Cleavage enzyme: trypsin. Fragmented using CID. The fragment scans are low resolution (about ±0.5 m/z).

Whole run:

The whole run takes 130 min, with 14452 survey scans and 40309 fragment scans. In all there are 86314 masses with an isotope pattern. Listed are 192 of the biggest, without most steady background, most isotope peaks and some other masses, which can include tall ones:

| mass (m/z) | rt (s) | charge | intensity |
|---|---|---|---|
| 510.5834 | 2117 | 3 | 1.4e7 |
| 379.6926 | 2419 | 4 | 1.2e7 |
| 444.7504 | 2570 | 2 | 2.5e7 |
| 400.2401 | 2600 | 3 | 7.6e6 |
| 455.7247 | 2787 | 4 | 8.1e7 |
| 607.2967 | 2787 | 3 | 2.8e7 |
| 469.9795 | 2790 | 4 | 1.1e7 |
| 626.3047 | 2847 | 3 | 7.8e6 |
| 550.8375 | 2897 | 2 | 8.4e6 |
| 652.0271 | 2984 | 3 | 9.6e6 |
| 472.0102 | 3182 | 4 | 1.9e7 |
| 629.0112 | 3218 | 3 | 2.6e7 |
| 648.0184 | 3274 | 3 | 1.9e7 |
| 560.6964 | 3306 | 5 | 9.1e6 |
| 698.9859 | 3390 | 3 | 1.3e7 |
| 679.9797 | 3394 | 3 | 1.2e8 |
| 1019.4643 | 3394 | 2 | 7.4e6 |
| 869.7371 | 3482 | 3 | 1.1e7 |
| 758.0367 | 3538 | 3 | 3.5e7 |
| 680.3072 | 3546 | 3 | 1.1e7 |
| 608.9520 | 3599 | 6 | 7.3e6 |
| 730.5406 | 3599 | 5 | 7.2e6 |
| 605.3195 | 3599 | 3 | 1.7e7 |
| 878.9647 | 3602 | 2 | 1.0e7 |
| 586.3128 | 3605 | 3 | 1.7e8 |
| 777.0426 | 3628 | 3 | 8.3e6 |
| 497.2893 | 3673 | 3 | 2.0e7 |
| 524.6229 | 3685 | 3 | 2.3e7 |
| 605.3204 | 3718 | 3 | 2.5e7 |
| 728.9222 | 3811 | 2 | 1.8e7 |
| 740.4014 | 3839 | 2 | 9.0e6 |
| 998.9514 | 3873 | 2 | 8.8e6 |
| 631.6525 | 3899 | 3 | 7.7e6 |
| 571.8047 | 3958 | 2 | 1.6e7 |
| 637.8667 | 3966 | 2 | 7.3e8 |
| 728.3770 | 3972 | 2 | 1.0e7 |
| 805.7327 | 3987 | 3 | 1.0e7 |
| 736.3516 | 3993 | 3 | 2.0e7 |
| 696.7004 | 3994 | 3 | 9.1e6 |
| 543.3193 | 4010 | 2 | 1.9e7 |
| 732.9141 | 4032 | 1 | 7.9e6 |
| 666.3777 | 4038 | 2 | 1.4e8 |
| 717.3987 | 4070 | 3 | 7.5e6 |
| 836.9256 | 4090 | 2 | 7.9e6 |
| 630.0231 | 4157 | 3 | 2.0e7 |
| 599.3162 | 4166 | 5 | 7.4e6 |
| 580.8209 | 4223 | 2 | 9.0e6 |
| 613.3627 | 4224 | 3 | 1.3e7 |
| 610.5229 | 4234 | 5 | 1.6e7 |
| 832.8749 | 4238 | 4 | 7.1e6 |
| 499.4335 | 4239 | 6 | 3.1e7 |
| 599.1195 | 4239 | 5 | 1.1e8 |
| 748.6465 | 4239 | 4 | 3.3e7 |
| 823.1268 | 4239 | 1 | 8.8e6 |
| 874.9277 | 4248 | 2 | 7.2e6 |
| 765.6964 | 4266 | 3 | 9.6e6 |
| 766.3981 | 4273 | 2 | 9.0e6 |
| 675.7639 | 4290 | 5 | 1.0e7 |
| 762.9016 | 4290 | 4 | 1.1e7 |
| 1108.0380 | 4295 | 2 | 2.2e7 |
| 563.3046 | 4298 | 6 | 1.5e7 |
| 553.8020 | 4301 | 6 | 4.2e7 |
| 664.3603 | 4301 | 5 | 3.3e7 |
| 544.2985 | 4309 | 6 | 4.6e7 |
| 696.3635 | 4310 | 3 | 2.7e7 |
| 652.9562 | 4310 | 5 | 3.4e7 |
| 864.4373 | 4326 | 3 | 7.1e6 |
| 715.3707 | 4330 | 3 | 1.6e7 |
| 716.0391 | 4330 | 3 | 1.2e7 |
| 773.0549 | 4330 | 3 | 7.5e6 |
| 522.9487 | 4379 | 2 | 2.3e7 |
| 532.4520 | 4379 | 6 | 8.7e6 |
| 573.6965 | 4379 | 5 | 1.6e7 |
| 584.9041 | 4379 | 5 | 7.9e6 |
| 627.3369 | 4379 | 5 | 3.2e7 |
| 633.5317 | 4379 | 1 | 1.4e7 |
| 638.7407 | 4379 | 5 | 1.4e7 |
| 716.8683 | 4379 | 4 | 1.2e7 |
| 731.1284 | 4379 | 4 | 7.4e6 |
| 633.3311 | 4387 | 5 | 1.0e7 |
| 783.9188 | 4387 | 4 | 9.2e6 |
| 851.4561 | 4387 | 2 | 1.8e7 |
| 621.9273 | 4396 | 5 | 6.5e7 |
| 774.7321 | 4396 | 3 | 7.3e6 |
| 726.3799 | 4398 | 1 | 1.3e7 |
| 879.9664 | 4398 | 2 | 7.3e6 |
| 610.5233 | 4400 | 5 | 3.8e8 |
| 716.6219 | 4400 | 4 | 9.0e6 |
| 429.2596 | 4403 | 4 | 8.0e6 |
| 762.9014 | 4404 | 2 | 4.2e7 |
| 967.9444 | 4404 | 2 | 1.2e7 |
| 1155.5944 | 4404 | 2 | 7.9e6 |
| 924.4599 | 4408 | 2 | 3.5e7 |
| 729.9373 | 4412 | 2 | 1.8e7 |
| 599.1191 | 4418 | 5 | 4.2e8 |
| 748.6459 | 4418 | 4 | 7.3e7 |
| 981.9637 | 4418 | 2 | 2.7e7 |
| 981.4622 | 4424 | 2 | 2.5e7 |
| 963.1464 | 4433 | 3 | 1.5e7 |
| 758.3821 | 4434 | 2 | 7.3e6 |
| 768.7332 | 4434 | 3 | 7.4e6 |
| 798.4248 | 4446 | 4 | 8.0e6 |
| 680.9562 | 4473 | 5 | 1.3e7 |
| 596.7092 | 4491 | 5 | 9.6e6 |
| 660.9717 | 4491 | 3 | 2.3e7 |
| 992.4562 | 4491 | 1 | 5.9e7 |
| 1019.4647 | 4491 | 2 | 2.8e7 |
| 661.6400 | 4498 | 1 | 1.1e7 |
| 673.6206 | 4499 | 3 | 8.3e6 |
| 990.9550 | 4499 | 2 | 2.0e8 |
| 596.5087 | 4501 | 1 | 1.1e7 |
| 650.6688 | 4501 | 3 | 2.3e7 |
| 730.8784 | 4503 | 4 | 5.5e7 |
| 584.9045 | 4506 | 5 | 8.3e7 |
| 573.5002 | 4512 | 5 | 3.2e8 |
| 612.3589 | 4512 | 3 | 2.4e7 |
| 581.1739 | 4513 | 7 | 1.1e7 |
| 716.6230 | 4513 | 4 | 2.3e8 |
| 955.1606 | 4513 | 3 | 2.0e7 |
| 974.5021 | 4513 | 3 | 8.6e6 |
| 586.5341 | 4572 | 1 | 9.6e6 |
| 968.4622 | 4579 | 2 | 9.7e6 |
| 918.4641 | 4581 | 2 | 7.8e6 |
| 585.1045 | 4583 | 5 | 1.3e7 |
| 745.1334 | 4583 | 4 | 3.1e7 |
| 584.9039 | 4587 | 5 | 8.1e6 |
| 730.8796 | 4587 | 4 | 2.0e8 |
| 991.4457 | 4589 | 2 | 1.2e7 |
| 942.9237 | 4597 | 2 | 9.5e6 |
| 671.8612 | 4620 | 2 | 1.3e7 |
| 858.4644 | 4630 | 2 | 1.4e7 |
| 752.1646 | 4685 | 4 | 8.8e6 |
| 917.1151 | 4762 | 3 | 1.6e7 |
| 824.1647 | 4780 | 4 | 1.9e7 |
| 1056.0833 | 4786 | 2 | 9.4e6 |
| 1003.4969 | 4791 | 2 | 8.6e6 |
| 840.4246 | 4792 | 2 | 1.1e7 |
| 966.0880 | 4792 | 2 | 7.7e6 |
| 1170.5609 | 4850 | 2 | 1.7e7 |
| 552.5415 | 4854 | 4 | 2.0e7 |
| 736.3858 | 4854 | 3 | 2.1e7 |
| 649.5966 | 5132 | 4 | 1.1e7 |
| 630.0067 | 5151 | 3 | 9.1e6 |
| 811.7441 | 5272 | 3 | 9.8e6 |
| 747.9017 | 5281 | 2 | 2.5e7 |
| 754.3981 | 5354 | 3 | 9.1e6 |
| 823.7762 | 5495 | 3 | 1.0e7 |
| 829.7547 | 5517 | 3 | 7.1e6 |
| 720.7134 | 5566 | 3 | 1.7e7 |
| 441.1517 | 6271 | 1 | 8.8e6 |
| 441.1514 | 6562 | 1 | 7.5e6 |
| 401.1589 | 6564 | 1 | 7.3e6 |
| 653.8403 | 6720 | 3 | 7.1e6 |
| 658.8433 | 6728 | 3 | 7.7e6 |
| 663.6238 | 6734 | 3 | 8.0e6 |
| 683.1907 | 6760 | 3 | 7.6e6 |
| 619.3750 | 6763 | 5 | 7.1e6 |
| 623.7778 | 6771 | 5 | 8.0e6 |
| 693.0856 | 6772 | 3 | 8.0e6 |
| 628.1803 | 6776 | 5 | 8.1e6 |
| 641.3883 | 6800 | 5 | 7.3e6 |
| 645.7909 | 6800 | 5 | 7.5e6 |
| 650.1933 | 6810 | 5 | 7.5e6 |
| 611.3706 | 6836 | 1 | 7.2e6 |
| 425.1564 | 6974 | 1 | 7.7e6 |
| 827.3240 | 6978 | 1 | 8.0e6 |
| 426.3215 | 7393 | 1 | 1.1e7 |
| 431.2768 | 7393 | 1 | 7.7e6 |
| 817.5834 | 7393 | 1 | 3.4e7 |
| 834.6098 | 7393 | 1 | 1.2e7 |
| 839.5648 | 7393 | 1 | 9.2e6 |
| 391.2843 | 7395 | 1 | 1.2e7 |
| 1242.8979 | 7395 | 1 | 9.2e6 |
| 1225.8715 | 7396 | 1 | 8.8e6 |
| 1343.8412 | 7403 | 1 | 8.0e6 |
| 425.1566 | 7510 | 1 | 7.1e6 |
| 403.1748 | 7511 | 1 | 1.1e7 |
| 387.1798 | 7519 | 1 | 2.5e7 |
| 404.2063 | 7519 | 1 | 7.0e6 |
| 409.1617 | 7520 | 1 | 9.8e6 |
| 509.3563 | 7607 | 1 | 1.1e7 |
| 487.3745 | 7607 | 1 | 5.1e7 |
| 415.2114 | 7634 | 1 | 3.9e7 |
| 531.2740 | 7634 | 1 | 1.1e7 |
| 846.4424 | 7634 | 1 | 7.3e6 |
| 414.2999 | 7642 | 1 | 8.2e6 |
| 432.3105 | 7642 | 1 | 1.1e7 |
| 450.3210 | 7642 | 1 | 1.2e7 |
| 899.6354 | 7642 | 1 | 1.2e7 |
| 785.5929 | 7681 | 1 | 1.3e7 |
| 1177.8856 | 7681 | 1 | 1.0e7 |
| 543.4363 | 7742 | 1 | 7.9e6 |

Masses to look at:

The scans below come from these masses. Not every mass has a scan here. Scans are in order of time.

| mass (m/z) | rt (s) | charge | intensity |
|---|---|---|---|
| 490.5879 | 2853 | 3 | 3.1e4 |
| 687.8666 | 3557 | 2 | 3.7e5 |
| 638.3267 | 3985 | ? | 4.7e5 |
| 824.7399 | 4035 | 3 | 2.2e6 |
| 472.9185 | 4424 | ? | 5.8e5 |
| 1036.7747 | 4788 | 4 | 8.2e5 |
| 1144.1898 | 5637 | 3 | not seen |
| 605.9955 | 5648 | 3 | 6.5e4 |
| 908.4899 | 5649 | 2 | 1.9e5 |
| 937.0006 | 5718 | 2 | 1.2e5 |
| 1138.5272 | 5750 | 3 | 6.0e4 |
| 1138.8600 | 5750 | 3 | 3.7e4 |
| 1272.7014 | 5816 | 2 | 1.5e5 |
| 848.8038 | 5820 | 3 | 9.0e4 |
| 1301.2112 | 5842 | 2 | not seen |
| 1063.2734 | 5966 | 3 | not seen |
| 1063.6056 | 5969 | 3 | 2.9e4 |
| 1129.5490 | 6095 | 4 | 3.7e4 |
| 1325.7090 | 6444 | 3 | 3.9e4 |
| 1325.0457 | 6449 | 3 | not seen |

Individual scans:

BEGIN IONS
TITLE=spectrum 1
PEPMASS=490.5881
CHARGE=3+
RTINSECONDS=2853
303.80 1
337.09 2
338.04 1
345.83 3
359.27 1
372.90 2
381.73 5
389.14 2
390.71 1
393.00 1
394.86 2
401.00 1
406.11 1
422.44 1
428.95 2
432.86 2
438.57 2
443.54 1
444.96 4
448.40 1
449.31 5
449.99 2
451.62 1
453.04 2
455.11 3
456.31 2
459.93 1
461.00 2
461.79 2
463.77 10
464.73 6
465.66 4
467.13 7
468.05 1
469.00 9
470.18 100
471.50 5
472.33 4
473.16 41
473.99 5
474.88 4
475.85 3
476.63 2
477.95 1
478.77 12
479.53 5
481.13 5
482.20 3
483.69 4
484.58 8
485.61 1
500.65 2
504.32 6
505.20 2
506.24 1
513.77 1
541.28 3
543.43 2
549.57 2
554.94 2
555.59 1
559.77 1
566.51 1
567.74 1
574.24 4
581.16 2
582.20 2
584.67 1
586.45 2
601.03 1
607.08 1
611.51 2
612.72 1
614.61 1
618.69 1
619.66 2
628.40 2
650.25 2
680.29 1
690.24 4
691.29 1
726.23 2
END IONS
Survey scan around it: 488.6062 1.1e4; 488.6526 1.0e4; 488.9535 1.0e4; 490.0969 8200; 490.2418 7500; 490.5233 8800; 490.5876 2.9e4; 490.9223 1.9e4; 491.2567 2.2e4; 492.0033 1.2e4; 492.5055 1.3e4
Peak assignments: none
Possible sequences: not identified

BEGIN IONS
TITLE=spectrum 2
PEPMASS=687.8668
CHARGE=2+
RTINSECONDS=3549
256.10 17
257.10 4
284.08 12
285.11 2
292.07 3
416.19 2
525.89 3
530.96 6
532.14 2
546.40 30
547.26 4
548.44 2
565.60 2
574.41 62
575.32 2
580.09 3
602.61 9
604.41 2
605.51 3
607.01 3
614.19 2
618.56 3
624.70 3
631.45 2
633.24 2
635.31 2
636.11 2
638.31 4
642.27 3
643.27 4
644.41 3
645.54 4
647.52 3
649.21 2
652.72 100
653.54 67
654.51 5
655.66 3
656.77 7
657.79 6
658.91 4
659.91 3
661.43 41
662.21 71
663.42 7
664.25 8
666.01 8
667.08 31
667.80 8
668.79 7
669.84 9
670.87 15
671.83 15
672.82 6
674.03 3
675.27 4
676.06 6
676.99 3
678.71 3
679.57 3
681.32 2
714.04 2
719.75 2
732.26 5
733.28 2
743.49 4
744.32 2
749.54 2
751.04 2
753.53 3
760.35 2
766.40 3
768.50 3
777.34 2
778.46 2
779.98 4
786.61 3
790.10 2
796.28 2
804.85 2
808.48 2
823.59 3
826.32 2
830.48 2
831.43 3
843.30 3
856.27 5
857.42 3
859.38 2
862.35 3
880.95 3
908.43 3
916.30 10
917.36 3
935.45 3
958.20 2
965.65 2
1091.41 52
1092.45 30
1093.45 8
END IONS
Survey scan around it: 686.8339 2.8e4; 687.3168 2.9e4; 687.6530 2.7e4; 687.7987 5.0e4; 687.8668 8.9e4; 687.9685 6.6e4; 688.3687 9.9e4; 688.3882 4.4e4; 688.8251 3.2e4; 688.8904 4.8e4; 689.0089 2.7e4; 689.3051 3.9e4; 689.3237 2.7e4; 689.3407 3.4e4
Peak assignments: a2 at 256.10 | b2 at 284.08 | y9(2+) at 546.40 | y10(2+) at 602.61 | y5 at 661.43 | y6 at 732.26 | y6 M+1 at 733.28 | y7 at 831.43 | b7 at 843.30 | y9 at 1091.41 | y9 M+1 at 1092.45
Possible sequences:
* (+57.02)-LLPYVAEDELR - 50%
* something else - 50%

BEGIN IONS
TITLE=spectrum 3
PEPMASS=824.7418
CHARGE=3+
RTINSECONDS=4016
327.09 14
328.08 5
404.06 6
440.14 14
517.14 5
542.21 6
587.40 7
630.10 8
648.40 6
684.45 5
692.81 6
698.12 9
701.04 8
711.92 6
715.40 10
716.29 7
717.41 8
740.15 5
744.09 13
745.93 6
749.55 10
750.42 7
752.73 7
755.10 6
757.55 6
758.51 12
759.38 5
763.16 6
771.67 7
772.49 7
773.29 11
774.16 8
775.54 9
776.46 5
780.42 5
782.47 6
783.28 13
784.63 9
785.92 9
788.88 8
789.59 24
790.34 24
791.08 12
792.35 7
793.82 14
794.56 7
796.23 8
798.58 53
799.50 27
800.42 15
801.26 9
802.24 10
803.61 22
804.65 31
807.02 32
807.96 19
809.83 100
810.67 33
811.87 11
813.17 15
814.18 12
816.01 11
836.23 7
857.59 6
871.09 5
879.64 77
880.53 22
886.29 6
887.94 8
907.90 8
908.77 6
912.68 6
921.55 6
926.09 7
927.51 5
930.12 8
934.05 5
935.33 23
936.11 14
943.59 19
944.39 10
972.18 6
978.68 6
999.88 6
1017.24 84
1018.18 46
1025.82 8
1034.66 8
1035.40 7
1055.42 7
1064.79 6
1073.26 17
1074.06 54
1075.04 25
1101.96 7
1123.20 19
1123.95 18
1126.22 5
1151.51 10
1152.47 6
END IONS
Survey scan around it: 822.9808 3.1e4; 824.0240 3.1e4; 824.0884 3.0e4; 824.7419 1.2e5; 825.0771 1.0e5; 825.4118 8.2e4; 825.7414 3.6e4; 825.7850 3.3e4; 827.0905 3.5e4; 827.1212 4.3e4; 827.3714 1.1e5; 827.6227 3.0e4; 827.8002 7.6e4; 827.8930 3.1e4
Peak assignments: b3 at 327.09 | y3 at 404.06 | b4 at 440.14 | b6-17 at 698.12 | y15(2+) at 773.29 | b14(2+) at 784.63 | y17(2+) at 879.64 | y18(2+) at 943.59 | y19(2+) at 1017.24 | y20(2+) at 1073.26 | y21(2+) at 1123.20 | y22(2+) at 1151.51
Possible sequences:
* (+57.02)-LGVLFQPDSFVHGNSGAGNNWAK - 85%
* something else - 15%

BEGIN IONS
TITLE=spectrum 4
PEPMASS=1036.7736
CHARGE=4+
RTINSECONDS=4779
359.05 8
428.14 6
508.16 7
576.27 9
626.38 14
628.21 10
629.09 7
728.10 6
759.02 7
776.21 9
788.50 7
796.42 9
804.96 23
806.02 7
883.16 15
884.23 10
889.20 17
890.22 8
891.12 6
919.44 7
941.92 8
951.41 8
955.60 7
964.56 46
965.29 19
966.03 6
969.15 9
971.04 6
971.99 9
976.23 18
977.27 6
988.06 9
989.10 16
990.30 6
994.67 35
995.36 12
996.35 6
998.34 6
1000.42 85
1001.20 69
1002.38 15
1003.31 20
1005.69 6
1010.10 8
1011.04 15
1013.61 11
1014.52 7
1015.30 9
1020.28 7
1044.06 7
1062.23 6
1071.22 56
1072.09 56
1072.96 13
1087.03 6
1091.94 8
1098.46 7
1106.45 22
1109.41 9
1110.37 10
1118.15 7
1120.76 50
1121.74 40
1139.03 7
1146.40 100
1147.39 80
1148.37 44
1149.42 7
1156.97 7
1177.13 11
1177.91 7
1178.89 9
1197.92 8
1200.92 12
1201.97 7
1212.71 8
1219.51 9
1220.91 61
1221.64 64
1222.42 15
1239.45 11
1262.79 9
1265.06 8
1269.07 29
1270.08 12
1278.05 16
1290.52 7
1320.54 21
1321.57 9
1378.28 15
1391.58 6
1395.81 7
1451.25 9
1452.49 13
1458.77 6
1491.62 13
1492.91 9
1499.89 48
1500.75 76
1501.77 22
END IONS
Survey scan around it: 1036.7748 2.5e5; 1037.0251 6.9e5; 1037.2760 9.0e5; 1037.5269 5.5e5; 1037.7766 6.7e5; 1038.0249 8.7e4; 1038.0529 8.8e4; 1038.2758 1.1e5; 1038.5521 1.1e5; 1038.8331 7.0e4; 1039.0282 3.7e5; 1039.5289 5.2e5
Peak assignments: y6-18 at 626.38 | b6 at 776.21 | b14(2+) at 796.42 | y15(2+) at 804.96 | b7 at 889.20 | b7 M+1 at 890.22 | y17(2+) at 964.56 | b8 at 976.23 | b8 M+1 at 977.27 | y27(3+) at 1000.42 | b9-18 at 1015.30 | y19(2+) at 1071.22 | b20(2+) at 1109.41 | y20(2+) at 1120.76 | b10 at 1146.40 | b10 M+1 at 1147.39 | y21(2+) at 1177.13 | y22(2+) at 1220.91 | y24(2+) at 1320.54 | y26(2+) at 1451.25 | y27(2+) at 1499.89
Possible sequences:
* C(+57.02)RC(+57.02)TN(-17.03)TISGIPFNSISLVNVYRPGVHC(+57.02)ADVEVIATLK - 70%
* something else - 30%

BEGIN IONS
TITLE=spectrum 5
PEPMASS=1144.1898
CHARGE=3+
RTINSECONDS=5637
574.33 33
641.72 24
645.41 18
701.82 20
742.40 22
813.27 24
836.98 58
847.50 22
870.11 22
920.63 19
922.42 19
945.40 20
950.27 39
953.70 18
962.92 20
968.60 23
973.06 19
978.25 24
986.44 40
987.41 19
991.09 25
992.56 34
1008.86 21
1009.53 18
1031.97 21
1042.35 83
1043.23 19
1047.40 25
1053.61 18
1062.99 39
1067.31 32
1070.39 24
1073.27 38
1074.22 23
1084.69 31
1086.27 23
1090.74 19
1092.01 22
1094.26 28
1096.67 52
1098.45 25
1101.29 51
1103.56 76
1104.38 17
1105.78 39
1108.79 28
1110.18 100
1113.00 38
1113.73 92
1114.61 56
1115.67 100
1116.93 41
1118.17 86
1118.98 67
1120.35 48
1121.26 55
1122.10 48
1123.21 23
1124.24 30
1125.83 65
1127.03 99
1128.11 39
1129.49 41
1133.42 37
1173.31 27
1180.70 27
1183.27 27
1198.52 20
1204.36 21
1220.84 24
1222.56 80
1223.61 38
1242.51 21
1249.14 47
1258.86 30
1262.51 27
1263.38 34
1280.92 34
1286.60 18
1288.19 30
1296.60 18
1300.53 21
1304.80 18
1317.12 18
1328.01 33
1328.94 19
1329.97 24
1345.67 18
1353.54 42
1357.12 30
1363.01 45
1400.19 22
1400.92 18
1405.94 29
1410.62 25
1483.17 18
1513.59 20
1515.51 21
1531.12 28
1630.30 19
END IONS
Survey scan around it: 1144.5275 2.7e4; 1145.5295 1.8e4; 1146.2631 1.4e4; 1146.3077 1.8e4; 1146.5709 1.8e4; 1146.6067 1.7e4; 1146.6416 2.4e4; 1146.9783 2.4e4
Peak assignments: y8 at 922.42 | b16(2+) at 953.70 | b8 at 986.44 | b8 M+1 at 987.41 | y17(2+) at 992.56 | y18(2+) at 1042.35 | b18(2+) at 1084.69 | y21(2+) at 1222.56 | y11 at 1262.51 | y22(2+) at 1286.60
Possible sequences:
* DIEQM(+15.99)PQQPTYVQALFDFDPQEDGELGFR via the M+1 peak - 60%
* something else - 40%

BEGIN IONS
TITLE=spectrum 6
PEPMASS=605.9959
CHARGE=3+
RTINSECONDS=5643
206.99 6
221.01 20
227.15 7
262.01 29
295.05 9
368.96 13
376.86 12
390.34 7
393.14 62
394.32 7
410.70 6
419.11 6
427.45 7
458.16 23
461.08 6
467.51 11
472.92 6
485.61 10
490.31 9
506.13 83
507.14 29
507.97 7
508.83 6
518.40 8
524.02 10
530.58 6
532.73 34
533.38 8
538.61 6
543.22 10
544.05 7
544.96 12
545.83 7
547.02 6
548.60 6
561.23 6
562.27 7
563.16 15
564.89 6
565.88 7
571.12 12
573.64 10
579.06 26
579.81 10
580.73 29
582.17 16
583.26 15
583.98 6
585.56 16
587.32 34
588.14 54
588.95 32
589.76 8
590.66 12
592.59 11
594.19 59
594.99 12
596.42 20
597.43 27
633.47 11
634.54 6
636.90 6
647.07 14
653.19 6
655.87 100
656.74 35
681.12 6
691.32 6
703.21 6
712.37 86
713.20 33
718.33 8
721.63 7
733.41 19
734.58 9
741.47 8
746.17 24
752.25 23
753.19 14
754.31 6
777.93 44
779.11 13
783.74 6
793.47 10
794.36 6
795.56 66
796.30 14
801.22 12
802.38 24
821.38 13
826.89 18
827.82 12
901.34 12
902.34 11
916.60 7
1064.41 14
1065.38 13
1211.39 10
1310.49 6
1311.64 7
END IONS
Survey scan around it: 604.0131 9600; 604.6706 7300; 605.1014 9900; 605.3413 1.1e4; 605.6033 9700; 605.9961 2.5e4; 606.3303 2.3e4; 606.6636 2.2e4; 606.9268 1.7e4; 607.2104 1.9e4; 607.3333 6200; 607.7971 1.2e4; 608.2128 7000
Peak assignments: b2 at 227.15 | y2 at 262.01 | y6(2+) at 376.86 | y3 at 393.14 | y3 M+1 at 394.32 | y7(2+) at 458.16 | y4 at 506.13 | y4 M+1 at 507.14 | b9(2+) at 532.73 | y9(2+) at 563.16 | b10-18(2+) at 597.43 | y10(2+) at 636.90 | b11(2+) at 655.87 | b6 at 691.32 | b12(2+) at 712.37 | y6 at 752.25 | y6 M+1 at 753.19 | b13(2+) at 777.93 | y13(2+) at 795.56 | b14(2+) at 821.38 | b8 at 901.34 | b9 at 1064.41 | b10 at 1211.39 | b11 at 1310.49
Possible sequences:
* IITTDFPLYFVIMSR - 99%

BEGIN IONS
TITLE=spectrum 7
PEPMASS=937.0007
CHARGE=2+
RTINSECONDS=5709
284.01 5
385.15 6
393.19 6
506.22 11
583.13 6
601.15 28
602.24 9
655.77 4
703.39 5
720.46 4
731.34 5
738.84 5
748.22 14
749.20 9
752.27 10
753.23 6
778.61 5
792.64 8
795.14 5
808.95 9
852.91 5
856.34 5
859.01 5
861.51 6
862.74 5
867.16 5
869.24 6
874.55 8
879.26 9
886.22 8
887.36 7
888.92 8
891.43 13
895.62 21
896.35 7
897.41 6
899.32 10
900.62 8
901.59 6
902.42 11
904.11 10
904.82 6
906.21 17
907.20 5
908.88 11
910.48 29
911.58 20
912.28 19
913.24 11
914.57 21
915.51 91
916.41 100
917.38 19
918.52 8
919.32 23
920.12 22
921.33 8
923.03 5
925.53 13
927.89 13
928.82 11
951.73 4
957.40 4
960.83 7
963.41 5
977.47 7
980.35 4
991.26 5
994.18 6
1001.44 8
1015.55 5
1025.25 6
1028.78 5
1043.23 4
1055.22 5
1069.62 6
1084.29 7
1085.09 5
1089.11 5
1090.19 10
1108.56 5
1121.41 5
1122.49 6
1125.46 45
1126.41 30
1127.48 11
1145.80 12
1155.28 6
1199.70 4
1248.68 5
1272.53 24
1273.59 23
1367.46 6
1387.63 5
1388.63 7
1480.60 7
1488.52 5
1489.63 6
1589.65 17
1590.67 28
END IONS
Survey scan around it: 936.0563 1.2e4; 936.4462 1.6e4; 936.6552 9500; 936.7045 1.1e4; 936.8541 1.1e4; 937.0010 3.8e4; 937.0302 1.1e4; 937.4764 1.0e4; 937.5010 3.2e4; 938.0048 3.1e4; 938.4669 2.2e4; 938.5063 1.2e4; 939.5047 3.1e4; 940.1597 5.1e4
Compared with scan 6, this peptide measures about 57.02 Da heavier. Recurring here: scan 6's y3, y4 and y6. Shifted by that mass: that scan's b2 to 284.01, b6 to 748.22, b9 to 1121.41, b11 to 1367.46.
Peak assignments: b2 at 284.01 | b3 at 385.15 | y3 at 393.19 | y4 at 506.22 | b5-18 at 583.13 | b5 at 601.15 | b5 M+1 at 602.24 | b6 at 748.22 | b6 M+1 at 749.20 | y6 at 752.27 | y6 M+1 at 753.23 | y7 at 915.51 | precursor-18(2+) at 927.89 | y9-17 at 1108.56 | b9 at 1121.41 | y9 at 1125.46 | y9 M+1 at 1126.41 | y10 at 1272.53 | y10 M+1 at 1273.59 | b11 at 1367.46 | y11 at 1387.63 | b12 at 1480.60 | y13 at 1589.65
Possible sequences:
* (+57.02)-IITTDFPLYFVIMSR - 70%
* something else - 30%

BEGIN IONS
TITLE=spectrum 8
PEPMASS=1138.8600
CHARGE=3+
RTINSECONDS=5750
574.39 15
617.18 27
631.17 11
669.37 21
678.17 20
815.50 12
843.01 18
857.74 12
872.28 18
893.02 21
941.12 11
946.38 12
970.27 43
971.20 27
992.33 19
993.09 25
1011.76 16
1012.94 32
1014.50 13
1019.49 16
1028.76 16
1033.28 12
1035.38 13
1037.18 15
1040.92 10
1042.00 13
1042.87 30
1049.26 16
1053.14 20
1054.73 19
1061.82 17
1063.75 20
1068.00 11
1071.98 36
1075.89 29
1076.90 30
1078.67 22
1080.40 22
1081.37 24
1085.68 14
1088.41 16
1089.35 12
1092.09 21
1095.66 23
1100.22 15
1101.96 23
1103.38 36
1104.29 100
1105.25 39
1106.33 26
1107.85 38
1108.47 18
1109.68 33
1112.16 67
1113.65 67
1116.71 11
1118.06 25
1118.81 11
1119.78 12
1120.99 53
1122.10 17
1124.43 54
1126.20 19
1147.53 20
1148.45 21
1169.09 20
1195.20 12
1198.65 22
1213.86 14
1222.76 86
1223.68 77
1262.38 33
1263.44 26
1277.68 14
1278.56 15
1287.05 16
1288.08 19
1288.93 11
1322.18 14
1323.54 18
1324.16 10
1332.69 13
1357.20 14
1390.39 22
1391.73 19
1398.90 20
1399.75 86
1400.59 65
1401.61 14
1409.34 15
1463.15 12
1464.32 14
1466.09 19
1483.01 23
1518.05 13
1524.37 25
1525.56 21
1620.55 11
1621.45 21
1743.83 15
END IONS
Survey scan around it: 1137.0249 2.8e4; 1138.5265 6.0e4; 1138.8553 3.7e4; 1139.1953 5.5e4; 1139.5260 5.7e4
Peak assignments: y10(2+) at 574.39 | b5 at 617.18 | y6 at 678.17 | b14(2+) at 815.50 | y15(2+) at 893.02 | b8 at 970.27 | b8 M+1 at 971.20 | y17(2+) at 992.33 | y18(2+) at 1042.00 | b9-18 at 1049.26 | b18(2+) at 1076.90 | y10 at 1147.53 | y21(2+) at 1222.76 | y11 at 1262.38 | y11 M+1 at 1263.44 | y12 at 1409.34 | b26(2+) at 1518.05 | y13 at 1524.37 | y13 M+1 at 1525.56
Possible sequences:
* DIEQMPQQPTYVQALFDFDPQEDGELGFR via the M+1 peak - 50%
* DIEQMPQQ(+0.98)PTYVQALFDFDPQEDGELGFR - 10%
* DIEQMPQ(+0.98)QPTYVQALFDFDPQEDGELGFR - 5%
* something else - 35%

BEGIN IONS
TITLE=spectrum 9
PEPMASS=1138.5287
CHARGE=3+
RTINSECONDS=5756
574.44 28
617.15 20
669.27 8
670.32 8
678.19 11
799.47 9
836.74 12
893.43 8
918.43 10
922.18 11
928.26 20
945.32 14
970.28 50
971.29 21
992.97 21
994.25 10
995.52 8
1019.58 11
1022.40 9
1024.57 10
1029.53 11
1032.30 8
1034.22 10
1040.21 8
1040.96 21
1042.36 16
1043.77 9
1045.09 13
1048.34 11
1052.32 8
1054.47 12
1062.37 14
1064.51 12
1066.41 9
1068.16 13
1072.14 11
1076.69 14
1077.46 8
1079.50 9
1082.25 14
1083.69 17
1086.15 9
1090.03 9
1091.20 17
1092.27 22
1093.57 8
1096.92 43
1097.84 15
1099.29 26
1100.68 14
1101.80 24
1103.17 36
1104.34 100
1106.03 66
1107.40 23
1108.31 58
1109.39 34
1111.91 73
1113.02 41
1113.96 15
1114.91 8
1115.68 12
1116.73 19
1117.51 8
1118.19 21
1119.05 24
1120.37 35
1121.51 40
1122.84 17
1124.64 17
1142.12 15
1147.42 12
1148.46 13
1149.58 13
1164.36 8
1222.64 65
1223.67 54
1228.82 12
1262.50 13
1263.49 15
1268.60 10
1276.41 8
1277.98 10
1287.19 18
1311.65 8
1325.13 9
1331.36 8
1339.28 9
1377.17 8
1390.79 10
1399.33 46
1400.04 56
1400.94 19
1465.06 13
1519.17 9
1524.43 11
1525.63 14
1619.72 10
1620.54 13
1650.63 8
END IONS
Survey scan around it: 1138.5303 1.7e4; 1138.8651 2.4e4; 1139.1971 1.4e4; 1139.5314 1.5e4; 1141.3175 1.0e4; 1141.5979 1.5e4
Peak assignments: y10(2+) at 574.44 | b5 at 617.15 | y6 at 678.19 | b8 at 970.28 | b8 M+1 at 971.29 | b18(2+) at 1076.69 | y10 at 1147.42 | y21(2+) at 1222.64 | y11 at 1262.50 | y24(2+) at 1399.33 | b28(2+) at 1620.54
Possible sequences:
* DIEQMPQQPTYVQALFDFDPQEDGELGFR - 90%

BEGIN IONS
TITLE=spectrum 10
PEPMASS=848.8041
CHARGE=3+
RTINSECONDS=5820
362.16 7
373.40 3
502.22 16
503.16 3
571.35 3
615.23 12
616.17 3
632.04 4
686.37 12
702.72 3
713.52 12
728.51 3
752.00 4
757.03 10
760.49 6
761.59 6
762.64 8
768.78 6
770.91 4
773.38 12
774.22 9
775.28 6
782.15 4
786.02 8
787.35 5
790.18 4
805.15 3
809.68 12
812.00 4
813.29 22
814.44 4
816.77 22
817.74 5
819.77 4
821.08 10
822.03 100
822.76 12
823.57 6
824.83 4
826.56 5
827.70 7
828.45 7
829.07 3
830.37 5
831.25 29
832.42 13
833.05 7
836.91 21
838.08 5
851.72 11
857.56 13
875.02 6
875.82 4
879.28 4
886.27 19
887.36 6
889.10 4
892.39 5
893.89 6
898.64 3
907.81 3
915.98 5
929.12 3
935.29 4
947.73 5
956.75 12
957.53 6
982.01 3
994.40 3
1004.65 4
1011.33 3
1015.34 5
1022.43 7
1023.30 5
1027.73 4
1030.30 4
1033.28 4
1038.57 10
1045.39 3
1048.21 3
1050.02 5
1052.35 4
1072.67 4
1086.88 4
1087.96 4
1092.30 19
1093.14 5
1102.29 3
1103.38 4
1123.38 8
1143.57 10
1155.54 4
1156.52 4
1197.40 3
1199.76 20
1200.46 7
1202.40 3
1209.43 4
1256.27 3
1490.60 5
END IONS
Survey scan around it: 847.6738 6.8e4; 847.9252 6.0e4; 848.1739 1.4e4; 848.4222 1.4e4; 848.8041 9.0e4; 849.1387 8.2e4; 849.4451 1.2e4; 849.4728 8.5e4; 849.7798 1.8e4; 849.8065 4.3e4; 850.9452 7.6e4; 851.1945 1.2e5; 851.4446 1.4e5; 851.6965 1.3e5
Peak assignments: b3 at 362.16 | y4 at 502.22 | y4 M+1 at 503.16 | y5 at 615.23 | y5 M+1 at 616.17 | y6 at 686.37 | y13(2+) at 752.00 | y7 at 773.38 | b8-18 at 813.29 | b8-18 M+1 at 814.44 | b15-18(2+) at 821.08 | b8 at 831.25 | b8 M+1 at 832.42 | y15(2+) at 857.56 | y8 or b16(2+) at 886.27 | y9 at 1015.34 | y20(2+) at 1092.30 | b21(2+) at 1143.57 | b11 at 1155.54 | b22(2+) at 1199.76
Possible sequences:
* LFTPVSSVPNITWSELSALELLK - 99%

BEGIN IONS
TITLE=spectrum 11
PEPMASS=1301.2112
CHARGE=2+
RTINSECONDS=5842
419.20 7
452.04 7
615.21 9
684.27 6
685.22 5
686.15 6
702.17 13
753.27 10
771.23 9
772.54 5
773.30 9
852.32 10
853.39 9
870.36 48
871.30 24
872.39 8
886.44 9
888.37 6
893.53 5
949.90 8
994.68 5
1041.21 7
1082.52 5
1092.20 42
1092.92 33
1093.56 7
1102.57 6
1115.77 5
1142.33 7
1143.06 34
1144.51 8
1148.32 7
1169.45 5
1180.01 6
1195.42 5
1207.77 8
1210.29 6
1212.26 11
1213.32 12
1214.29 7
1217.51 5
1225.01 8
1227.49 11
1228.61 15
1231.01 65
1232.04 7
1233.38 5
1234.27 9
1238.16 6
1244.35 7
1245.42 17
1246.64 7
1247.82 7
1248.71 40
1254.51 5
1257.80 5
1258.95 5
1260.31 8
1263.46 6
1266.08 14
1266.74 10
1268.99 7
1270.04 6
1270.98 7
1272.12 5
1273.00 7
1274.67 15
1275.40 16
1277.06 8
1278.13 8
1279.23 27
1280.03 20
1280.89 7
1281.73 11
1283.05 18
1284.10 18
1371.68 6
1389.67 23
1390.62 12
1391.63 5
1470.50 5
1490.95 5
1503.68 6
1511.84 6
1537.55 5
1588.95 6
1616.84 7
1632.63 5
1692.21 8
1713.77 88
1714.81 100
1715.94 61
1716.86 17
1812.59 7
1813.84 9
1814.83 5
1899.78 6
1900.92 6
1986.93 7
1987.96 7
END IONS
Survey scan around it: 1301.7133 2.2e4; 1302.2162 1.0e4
Relative to scan 10, this peptide measures about 57.02 Da heavier. Recurring here: scan 10's y7 and y20(2+). Moved by the same mass: that scan's b3 to 419.20, b8 to 888.37.
Peak assignments: b3 at 419.20 | b5 or y5 at 615.21 | b6-18 at 684.27 | b6 at 702.17 | b7-18 at 771.23 | y7 at 773.30 | b8-18 at 870.36 | b8-18 M+1 at 871.30 | y8 at 886.44 | b8 at 888.37 | b10-17 at 1082.52 | y20(2+) at 1092.20 | y10 at 1102.57 | y21(2+) at 1143.06 | b11-17 at 1195.42 | y12-18 at 1371.68 | y12 at 1389.67 | y12 M+1 at 1390.62 | y14 at 1616.84 | y15 at 1713.77 | y15 M+1 at 1714.81
Possible sequences:
* (+57.02)-LFTPVSSVPNITWSELSALELLK - 70%
* something else - 30%

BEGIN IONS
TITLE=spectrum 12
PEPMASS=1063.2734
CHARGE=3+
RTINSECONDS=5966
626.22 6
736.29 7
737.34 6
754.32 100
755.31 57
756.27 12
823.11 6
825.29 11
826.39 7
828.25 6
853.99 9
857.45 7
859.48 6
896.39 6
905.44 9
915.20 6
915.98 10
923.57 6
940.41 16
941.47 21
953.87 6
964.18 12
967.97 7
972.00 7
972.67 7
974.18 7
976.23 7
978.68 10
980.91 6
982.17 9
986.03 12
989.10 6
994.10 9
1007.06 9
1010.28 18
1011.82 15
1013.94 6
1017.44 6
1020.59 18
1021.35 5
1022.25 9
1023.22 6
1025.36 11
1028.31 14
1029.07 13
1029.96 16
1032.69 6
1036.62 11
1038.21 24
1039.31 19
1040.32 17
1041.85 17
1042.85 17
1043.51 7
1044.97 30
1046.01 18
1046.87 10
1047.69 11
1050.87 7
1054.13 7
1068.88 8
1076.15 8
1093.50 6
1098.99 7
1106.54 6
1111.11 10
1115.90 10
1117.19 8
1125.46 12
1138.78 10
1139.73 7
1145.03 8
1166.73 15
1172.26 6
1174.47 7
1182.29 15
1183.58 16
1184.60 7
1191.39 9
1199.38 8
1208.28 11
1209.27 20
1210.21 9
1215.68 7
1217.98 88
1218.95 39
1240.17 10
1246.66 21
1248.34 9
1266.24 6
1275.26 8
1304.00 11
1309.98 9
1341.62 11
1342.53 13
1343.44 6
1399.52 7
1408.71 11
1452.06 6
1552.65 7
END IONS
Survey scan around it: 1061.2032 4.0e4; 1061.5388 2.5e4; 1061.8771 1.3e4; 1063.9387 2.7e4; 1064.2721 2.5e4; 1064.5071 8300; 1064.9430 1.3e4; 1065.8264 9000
Peak assignments: y7-18 at 736.29 | y7 at 754.32 | y7 M+1 at 755.31 | y8 at 825.29 | y8 M+1 at 826.39 | b8 at 857.45 | y9 at 940.41 | b20(2+) at 1011.82 | b23(2+) at 1182.29 | b11 at 1183.58 | b11 M+1 at 1184.60 | y24(2+) at 1215.68 | b24(2+) at 1217.98 | b25(2+) at 1266.24 | b13 at 1341.62
Possible sequences:
* LLLFSPSVVNLGTPLSVGVQLLDAPPGQEVK - 90%

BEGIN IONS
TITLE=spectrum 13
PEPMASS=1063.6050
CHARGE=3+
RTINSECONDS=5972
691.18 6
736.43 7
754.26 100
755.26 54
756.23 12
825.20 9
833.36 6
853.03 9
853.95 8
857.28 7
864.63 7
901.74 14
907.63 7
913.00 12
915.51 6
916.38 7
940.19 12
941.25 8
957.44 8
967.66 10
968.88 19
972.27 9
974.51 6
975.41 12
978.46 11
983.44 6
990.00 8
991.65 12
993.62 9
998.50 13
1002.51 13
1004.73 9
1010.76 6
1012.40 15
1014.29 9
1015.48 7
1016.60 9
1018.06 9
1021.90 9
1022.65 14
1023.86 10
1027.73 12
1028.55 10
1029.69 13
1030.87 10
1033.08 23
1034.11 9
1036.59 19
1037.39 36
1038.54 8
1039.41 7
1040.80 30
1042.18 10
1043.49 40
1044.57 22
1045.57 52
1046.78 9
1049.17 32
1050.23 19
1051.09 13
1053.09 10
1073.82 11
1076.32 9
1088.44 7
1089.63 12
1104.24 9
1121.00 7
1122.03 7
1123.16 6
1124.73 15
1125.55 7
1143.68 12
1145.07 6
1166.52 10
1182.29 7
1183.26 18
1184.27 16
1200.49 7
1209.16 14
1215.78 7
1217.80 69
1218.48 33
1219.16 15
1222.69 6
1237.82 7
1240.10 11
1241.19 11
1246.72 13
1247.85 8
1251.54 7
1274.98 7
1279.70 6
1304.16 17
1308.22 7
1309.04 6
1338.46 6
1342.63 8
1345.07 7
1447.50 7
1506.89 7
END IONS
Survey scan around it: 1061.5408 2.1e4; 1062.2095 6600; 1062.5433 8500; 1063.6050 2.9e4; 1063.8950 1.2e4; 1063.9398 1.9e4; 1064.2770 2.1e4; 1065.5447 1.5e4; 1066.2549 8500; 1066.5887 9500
Peak assignments: y7-18 at 736.43 | y7 at 754.26 | y7 M+1 at 755.26 | y19(2+) at 974.51 | b22(2+) at 1124.73 | y11 or y23(2+) at 1166.52 | b23(2+) at 1182.29 | y24(2+) at 1215.78 | b24(2+) at 1217.80 | b12-18 at 1222.69
Possible sequences:
* LLLFSPSVVNLGTPLSVGVQLLDAPPGQEVK via the M+1 peak - 35%
* something else - 65%

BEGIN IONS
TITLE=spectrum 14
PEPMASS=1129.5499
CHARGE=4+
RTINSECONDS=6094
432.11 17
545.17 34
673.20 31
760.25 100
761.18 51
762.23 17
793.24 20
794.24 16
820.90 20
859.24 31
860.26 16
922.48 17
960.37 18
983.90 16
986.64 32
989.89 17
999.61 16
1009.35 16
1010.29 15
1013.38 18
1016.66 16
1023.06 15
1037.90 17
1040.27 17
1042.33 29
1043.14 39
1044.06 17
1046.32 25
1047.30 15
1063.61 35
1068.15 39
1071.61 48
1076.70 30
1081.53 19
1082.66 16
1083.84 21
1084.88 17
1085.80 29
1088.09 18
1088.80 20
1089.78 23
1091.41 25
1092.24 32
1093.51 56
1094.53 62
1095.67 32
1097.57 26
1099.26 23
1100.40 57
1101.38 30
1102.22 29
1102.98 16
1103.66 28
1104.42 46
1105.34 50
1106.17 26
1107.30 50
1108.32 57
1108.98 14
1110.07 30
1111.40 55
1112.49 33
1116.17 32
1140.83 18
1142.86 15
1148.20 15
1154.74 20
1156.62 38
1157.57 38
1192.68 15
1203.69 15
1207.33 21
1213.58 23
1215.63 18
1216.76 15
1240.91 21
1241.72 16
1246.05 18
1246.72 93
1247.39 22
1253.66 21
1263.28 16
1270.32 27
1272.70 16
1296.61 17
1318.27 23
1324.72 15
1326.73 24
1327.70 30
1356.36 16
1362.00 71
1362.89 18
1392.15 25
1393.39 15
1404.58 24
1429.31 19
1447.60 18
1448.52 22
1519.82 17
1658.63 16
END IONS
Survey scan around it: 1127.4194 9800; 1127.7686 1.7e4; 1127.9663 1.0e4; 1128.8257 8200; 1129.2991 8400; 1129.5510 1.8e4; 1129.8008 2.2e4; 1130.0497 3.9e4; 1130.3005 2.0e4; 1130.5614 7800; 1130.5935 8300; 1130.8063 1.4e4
Peak assignments: y3 at 432.11 | y4 at 545.17 | y5 at 673.20 | y6 at 760.25 | y6 M+1 at 761.18 | b7 at 793.24 | y7 at 859.24 | y7 M+1 at 860.26 | b17(2+) at 922.48 | y8 at 960.37 | b18(2+) at 986.64 | b19(2+) at 1043.14 | b20(2+) at 1100.40 | y10 at 1104.42 | b21(2+) at 1156.62 | b22(2+) at 1213.58 | y21(2+) at 1215.63 | b23(2+) at 1270.32 | b24(2+) at 1326.73 | b15 at 1658.63
Possible sequences:
* DSGRDYVSQFESSSLGQQLNLNLLENWDTLGSTVSQLQER via the M+1 peak - 90%

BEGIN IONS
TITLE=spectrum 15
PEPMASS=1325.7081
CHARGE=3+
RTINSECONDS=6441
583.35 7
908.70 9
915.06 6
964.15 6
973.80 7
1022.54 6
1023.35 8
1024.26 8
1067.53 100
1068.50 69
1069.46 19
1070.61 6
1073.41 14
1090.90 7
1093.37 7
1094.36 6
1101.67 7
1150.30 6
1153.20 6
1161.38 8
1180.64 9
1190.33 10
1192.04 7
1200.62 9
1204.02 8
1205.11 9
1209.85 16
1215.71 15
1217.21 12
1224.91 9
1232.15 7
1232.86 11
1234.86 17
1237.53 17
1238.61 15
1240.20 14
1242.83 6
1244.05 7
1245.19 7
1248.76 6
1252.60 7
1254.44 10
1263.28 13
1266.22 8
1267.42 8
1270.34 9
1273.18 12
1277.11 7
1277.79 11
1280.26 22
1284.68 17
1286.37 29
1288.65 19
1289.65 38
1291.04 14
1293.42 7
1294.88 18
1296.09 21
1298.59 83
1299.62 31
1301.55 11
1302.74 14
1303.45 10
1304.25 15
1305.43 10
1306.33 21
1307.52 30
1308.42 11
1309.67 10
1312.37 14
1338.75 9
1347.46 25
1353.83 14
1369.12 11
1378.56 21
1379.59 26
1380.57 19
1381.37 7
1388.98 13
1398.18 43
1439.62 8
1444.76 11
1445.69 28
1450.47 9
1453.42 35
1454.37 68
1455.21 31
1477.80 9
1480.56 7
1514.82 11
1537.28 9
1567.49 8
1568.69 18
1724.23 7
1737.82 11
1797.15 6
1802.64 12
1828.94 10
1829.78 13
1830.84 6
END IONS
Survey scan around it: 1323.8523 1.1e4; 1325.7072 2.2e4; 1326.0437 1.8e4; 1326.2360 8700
Peak assignments: y18(2+) at 915.06 | b9 at 1022.54 | b19(2+) at 1023.35 | y10 at 1067.53 | y10 M+1 at 1068.50 | b20(2+) at 1073.41 | b21(2+) at 1101.67 | b10 at 1150.30 | y11 at 1180.64 | y24(2+) at 1192.04 | b23(2+) at 1204.02 | b24(2+) at 1232.15 | y12 or a11 at 1237.53 | b25(2+) at 1288.65 | y26(2+) at 1298.59 | b26(2+) at 1369.12 | b12 at 1378.56 | y13-18 at 1379.59 | y13-18 M+1 at 1380.57 | b28-18(2+) at 1444.76 | b28(2+) at 1453.42 | y34(2+) at 1724.23 | y18 at 1828.94 | y18 M+1 at 1829.78
Possible sequences:
* FYTDPVEAVKDIPN(+0.98)GATLLVGGFGLC(+57.02)GIPENLIGALLK via the M+2 peak - 75%
* something else - 25%

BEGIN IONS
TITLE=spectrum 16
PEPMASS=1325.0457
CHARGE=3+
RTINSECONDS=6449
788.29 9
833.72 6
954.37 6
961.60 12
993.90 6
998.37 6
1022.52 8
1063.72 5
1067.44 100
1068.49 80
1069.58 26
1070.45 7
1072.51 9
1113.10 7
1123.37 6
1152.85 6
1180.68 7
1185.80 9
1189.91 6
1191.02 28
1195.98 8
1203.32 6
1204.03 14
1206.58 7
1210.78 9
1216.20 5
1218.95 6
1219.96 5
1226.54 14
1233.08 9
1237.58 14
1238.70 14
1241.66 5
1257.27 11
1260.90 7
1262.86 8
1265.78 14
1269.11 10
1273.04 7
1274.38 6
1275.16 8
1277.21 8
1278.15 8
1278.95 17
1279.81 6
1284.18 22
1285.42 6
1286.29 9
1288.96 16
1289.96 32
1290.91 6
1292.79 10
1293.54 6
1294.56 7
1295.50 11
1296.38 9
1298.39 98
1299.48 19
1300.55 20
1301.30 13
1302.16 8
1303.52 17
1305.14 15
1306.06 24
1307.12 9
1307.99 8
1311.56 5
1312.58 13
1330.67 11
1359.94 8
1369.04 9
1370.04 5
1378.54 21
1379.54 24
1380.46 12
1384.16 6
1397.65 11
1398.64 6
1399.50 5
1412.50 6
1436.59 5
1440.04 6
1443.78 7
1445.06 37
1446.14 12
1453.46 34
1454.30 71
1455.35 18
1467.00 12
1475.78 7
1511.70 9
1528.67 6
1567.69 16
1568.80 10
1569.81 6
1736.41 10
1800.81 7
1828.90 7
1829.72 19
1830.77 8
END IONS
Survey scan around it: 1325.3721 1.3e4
Peak assignments: b9 at 1022.52 | y10 at 1067.44 | y10 M+1 at 1068.49 | b20(2+) at 1072.51 | y11 at 1180.68 | y12 at 1237.58 | b12 at 1378.54 | y13-18 at 1379.54 | y13-18 M+1 at 1380.46 | y13 at 1397.65 | y13 M+1 at 1398.64 | b28(2+) at 1453.46 | y15 at 1567.69 | y15 M+1 at 1568.80 | b33(2+) at 1736.41 | y18 at 1828.90
Possible sequences:
* FYTDPVEAVKDIPNGATLLVGGFGLC(+57.02)GIPENLIGALLK via the M+1 peak - 55%
* FYTDPVEAVKDIPN(+0.98)GATLLVGGFGLC(+57.02)GIPENLIGALLK - 10%
* something else - 35%
Either deamidation, or the instrument picked a heavier isotope.

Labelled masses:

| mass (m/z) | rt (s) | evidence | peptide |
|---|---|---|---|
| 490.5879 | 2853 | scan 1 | unknown |
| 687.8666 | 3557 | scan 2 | (+57.02)-LLPYVAEDELR (uncertain) |
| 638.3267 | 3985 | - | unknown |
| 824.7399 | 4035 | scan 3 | (+57.02)-LGVLFQPDSFVHGNSGAGNNWAK |
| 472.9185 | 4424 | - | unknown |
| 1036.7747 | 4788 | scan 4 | C(+57.02)RC(+57.02)TN(-17.03)TISGIPFNSISLVNVYRPGVHC(+57.02)ADVEVIATLK (uncertain) |
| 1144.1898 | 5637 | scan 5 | DIEQM(+15.99)PQQPTYVQALFDFDPQEDGELGFR via the M+1 peak (uncertain) |
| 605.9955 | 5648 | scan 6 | IITTDFPLYFVIMSR |
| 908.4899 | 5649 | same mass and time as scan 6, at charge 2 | IITTDFPLYFVIMSR |
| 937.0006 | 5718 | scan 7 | (+57.02)-IITTDFPLYFVIMSR (uncertain) |
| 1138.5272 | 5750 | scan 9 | DIEQMPQQPTYVQALFDFDPQEDGELGFR |
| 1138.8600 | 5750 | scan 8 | DIEQMPQQPTYVQALFDFDPQEDGELGFR via the M+1 peak (uncertain) |
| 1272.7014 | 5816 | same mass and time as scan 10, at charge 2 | LFTPVSSVPNITWSELSALELLK |
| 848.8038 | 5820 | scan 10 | LFTPVSSVPNITWSELSALELLK |
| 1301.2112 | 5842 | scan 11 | (+57.02)-LFTPVSSVPNITWSELSALELLK (uncertain) |
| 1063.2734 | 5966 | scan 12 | LLLFSPSVVNLGTPLSVGVQLLDAPPGQEVK |
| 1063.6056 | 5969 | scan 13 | LLLFSPSVVNLGTPLSVGVQLLDAPPGQEVK via the M+1 peak (only a guess) |
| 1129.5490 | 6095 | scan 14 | DSGRDYVSQFESSSLGQQLNLNLLENWDTLGSTVSQLQER via the M+1 peak |
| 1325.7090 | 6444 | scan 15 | FYTDPVEAVKDIPN(+0.98)GATLLVGGFGLC(+57.02)GIPENLIGALLK via the M+2 peak (uncertain) |
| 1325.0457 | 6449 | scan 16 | FYTDPVEAVKDIPNGATLLVGGFGLC(+57.02)GIPENLIGALLK via the M+1 peak (uncertain) |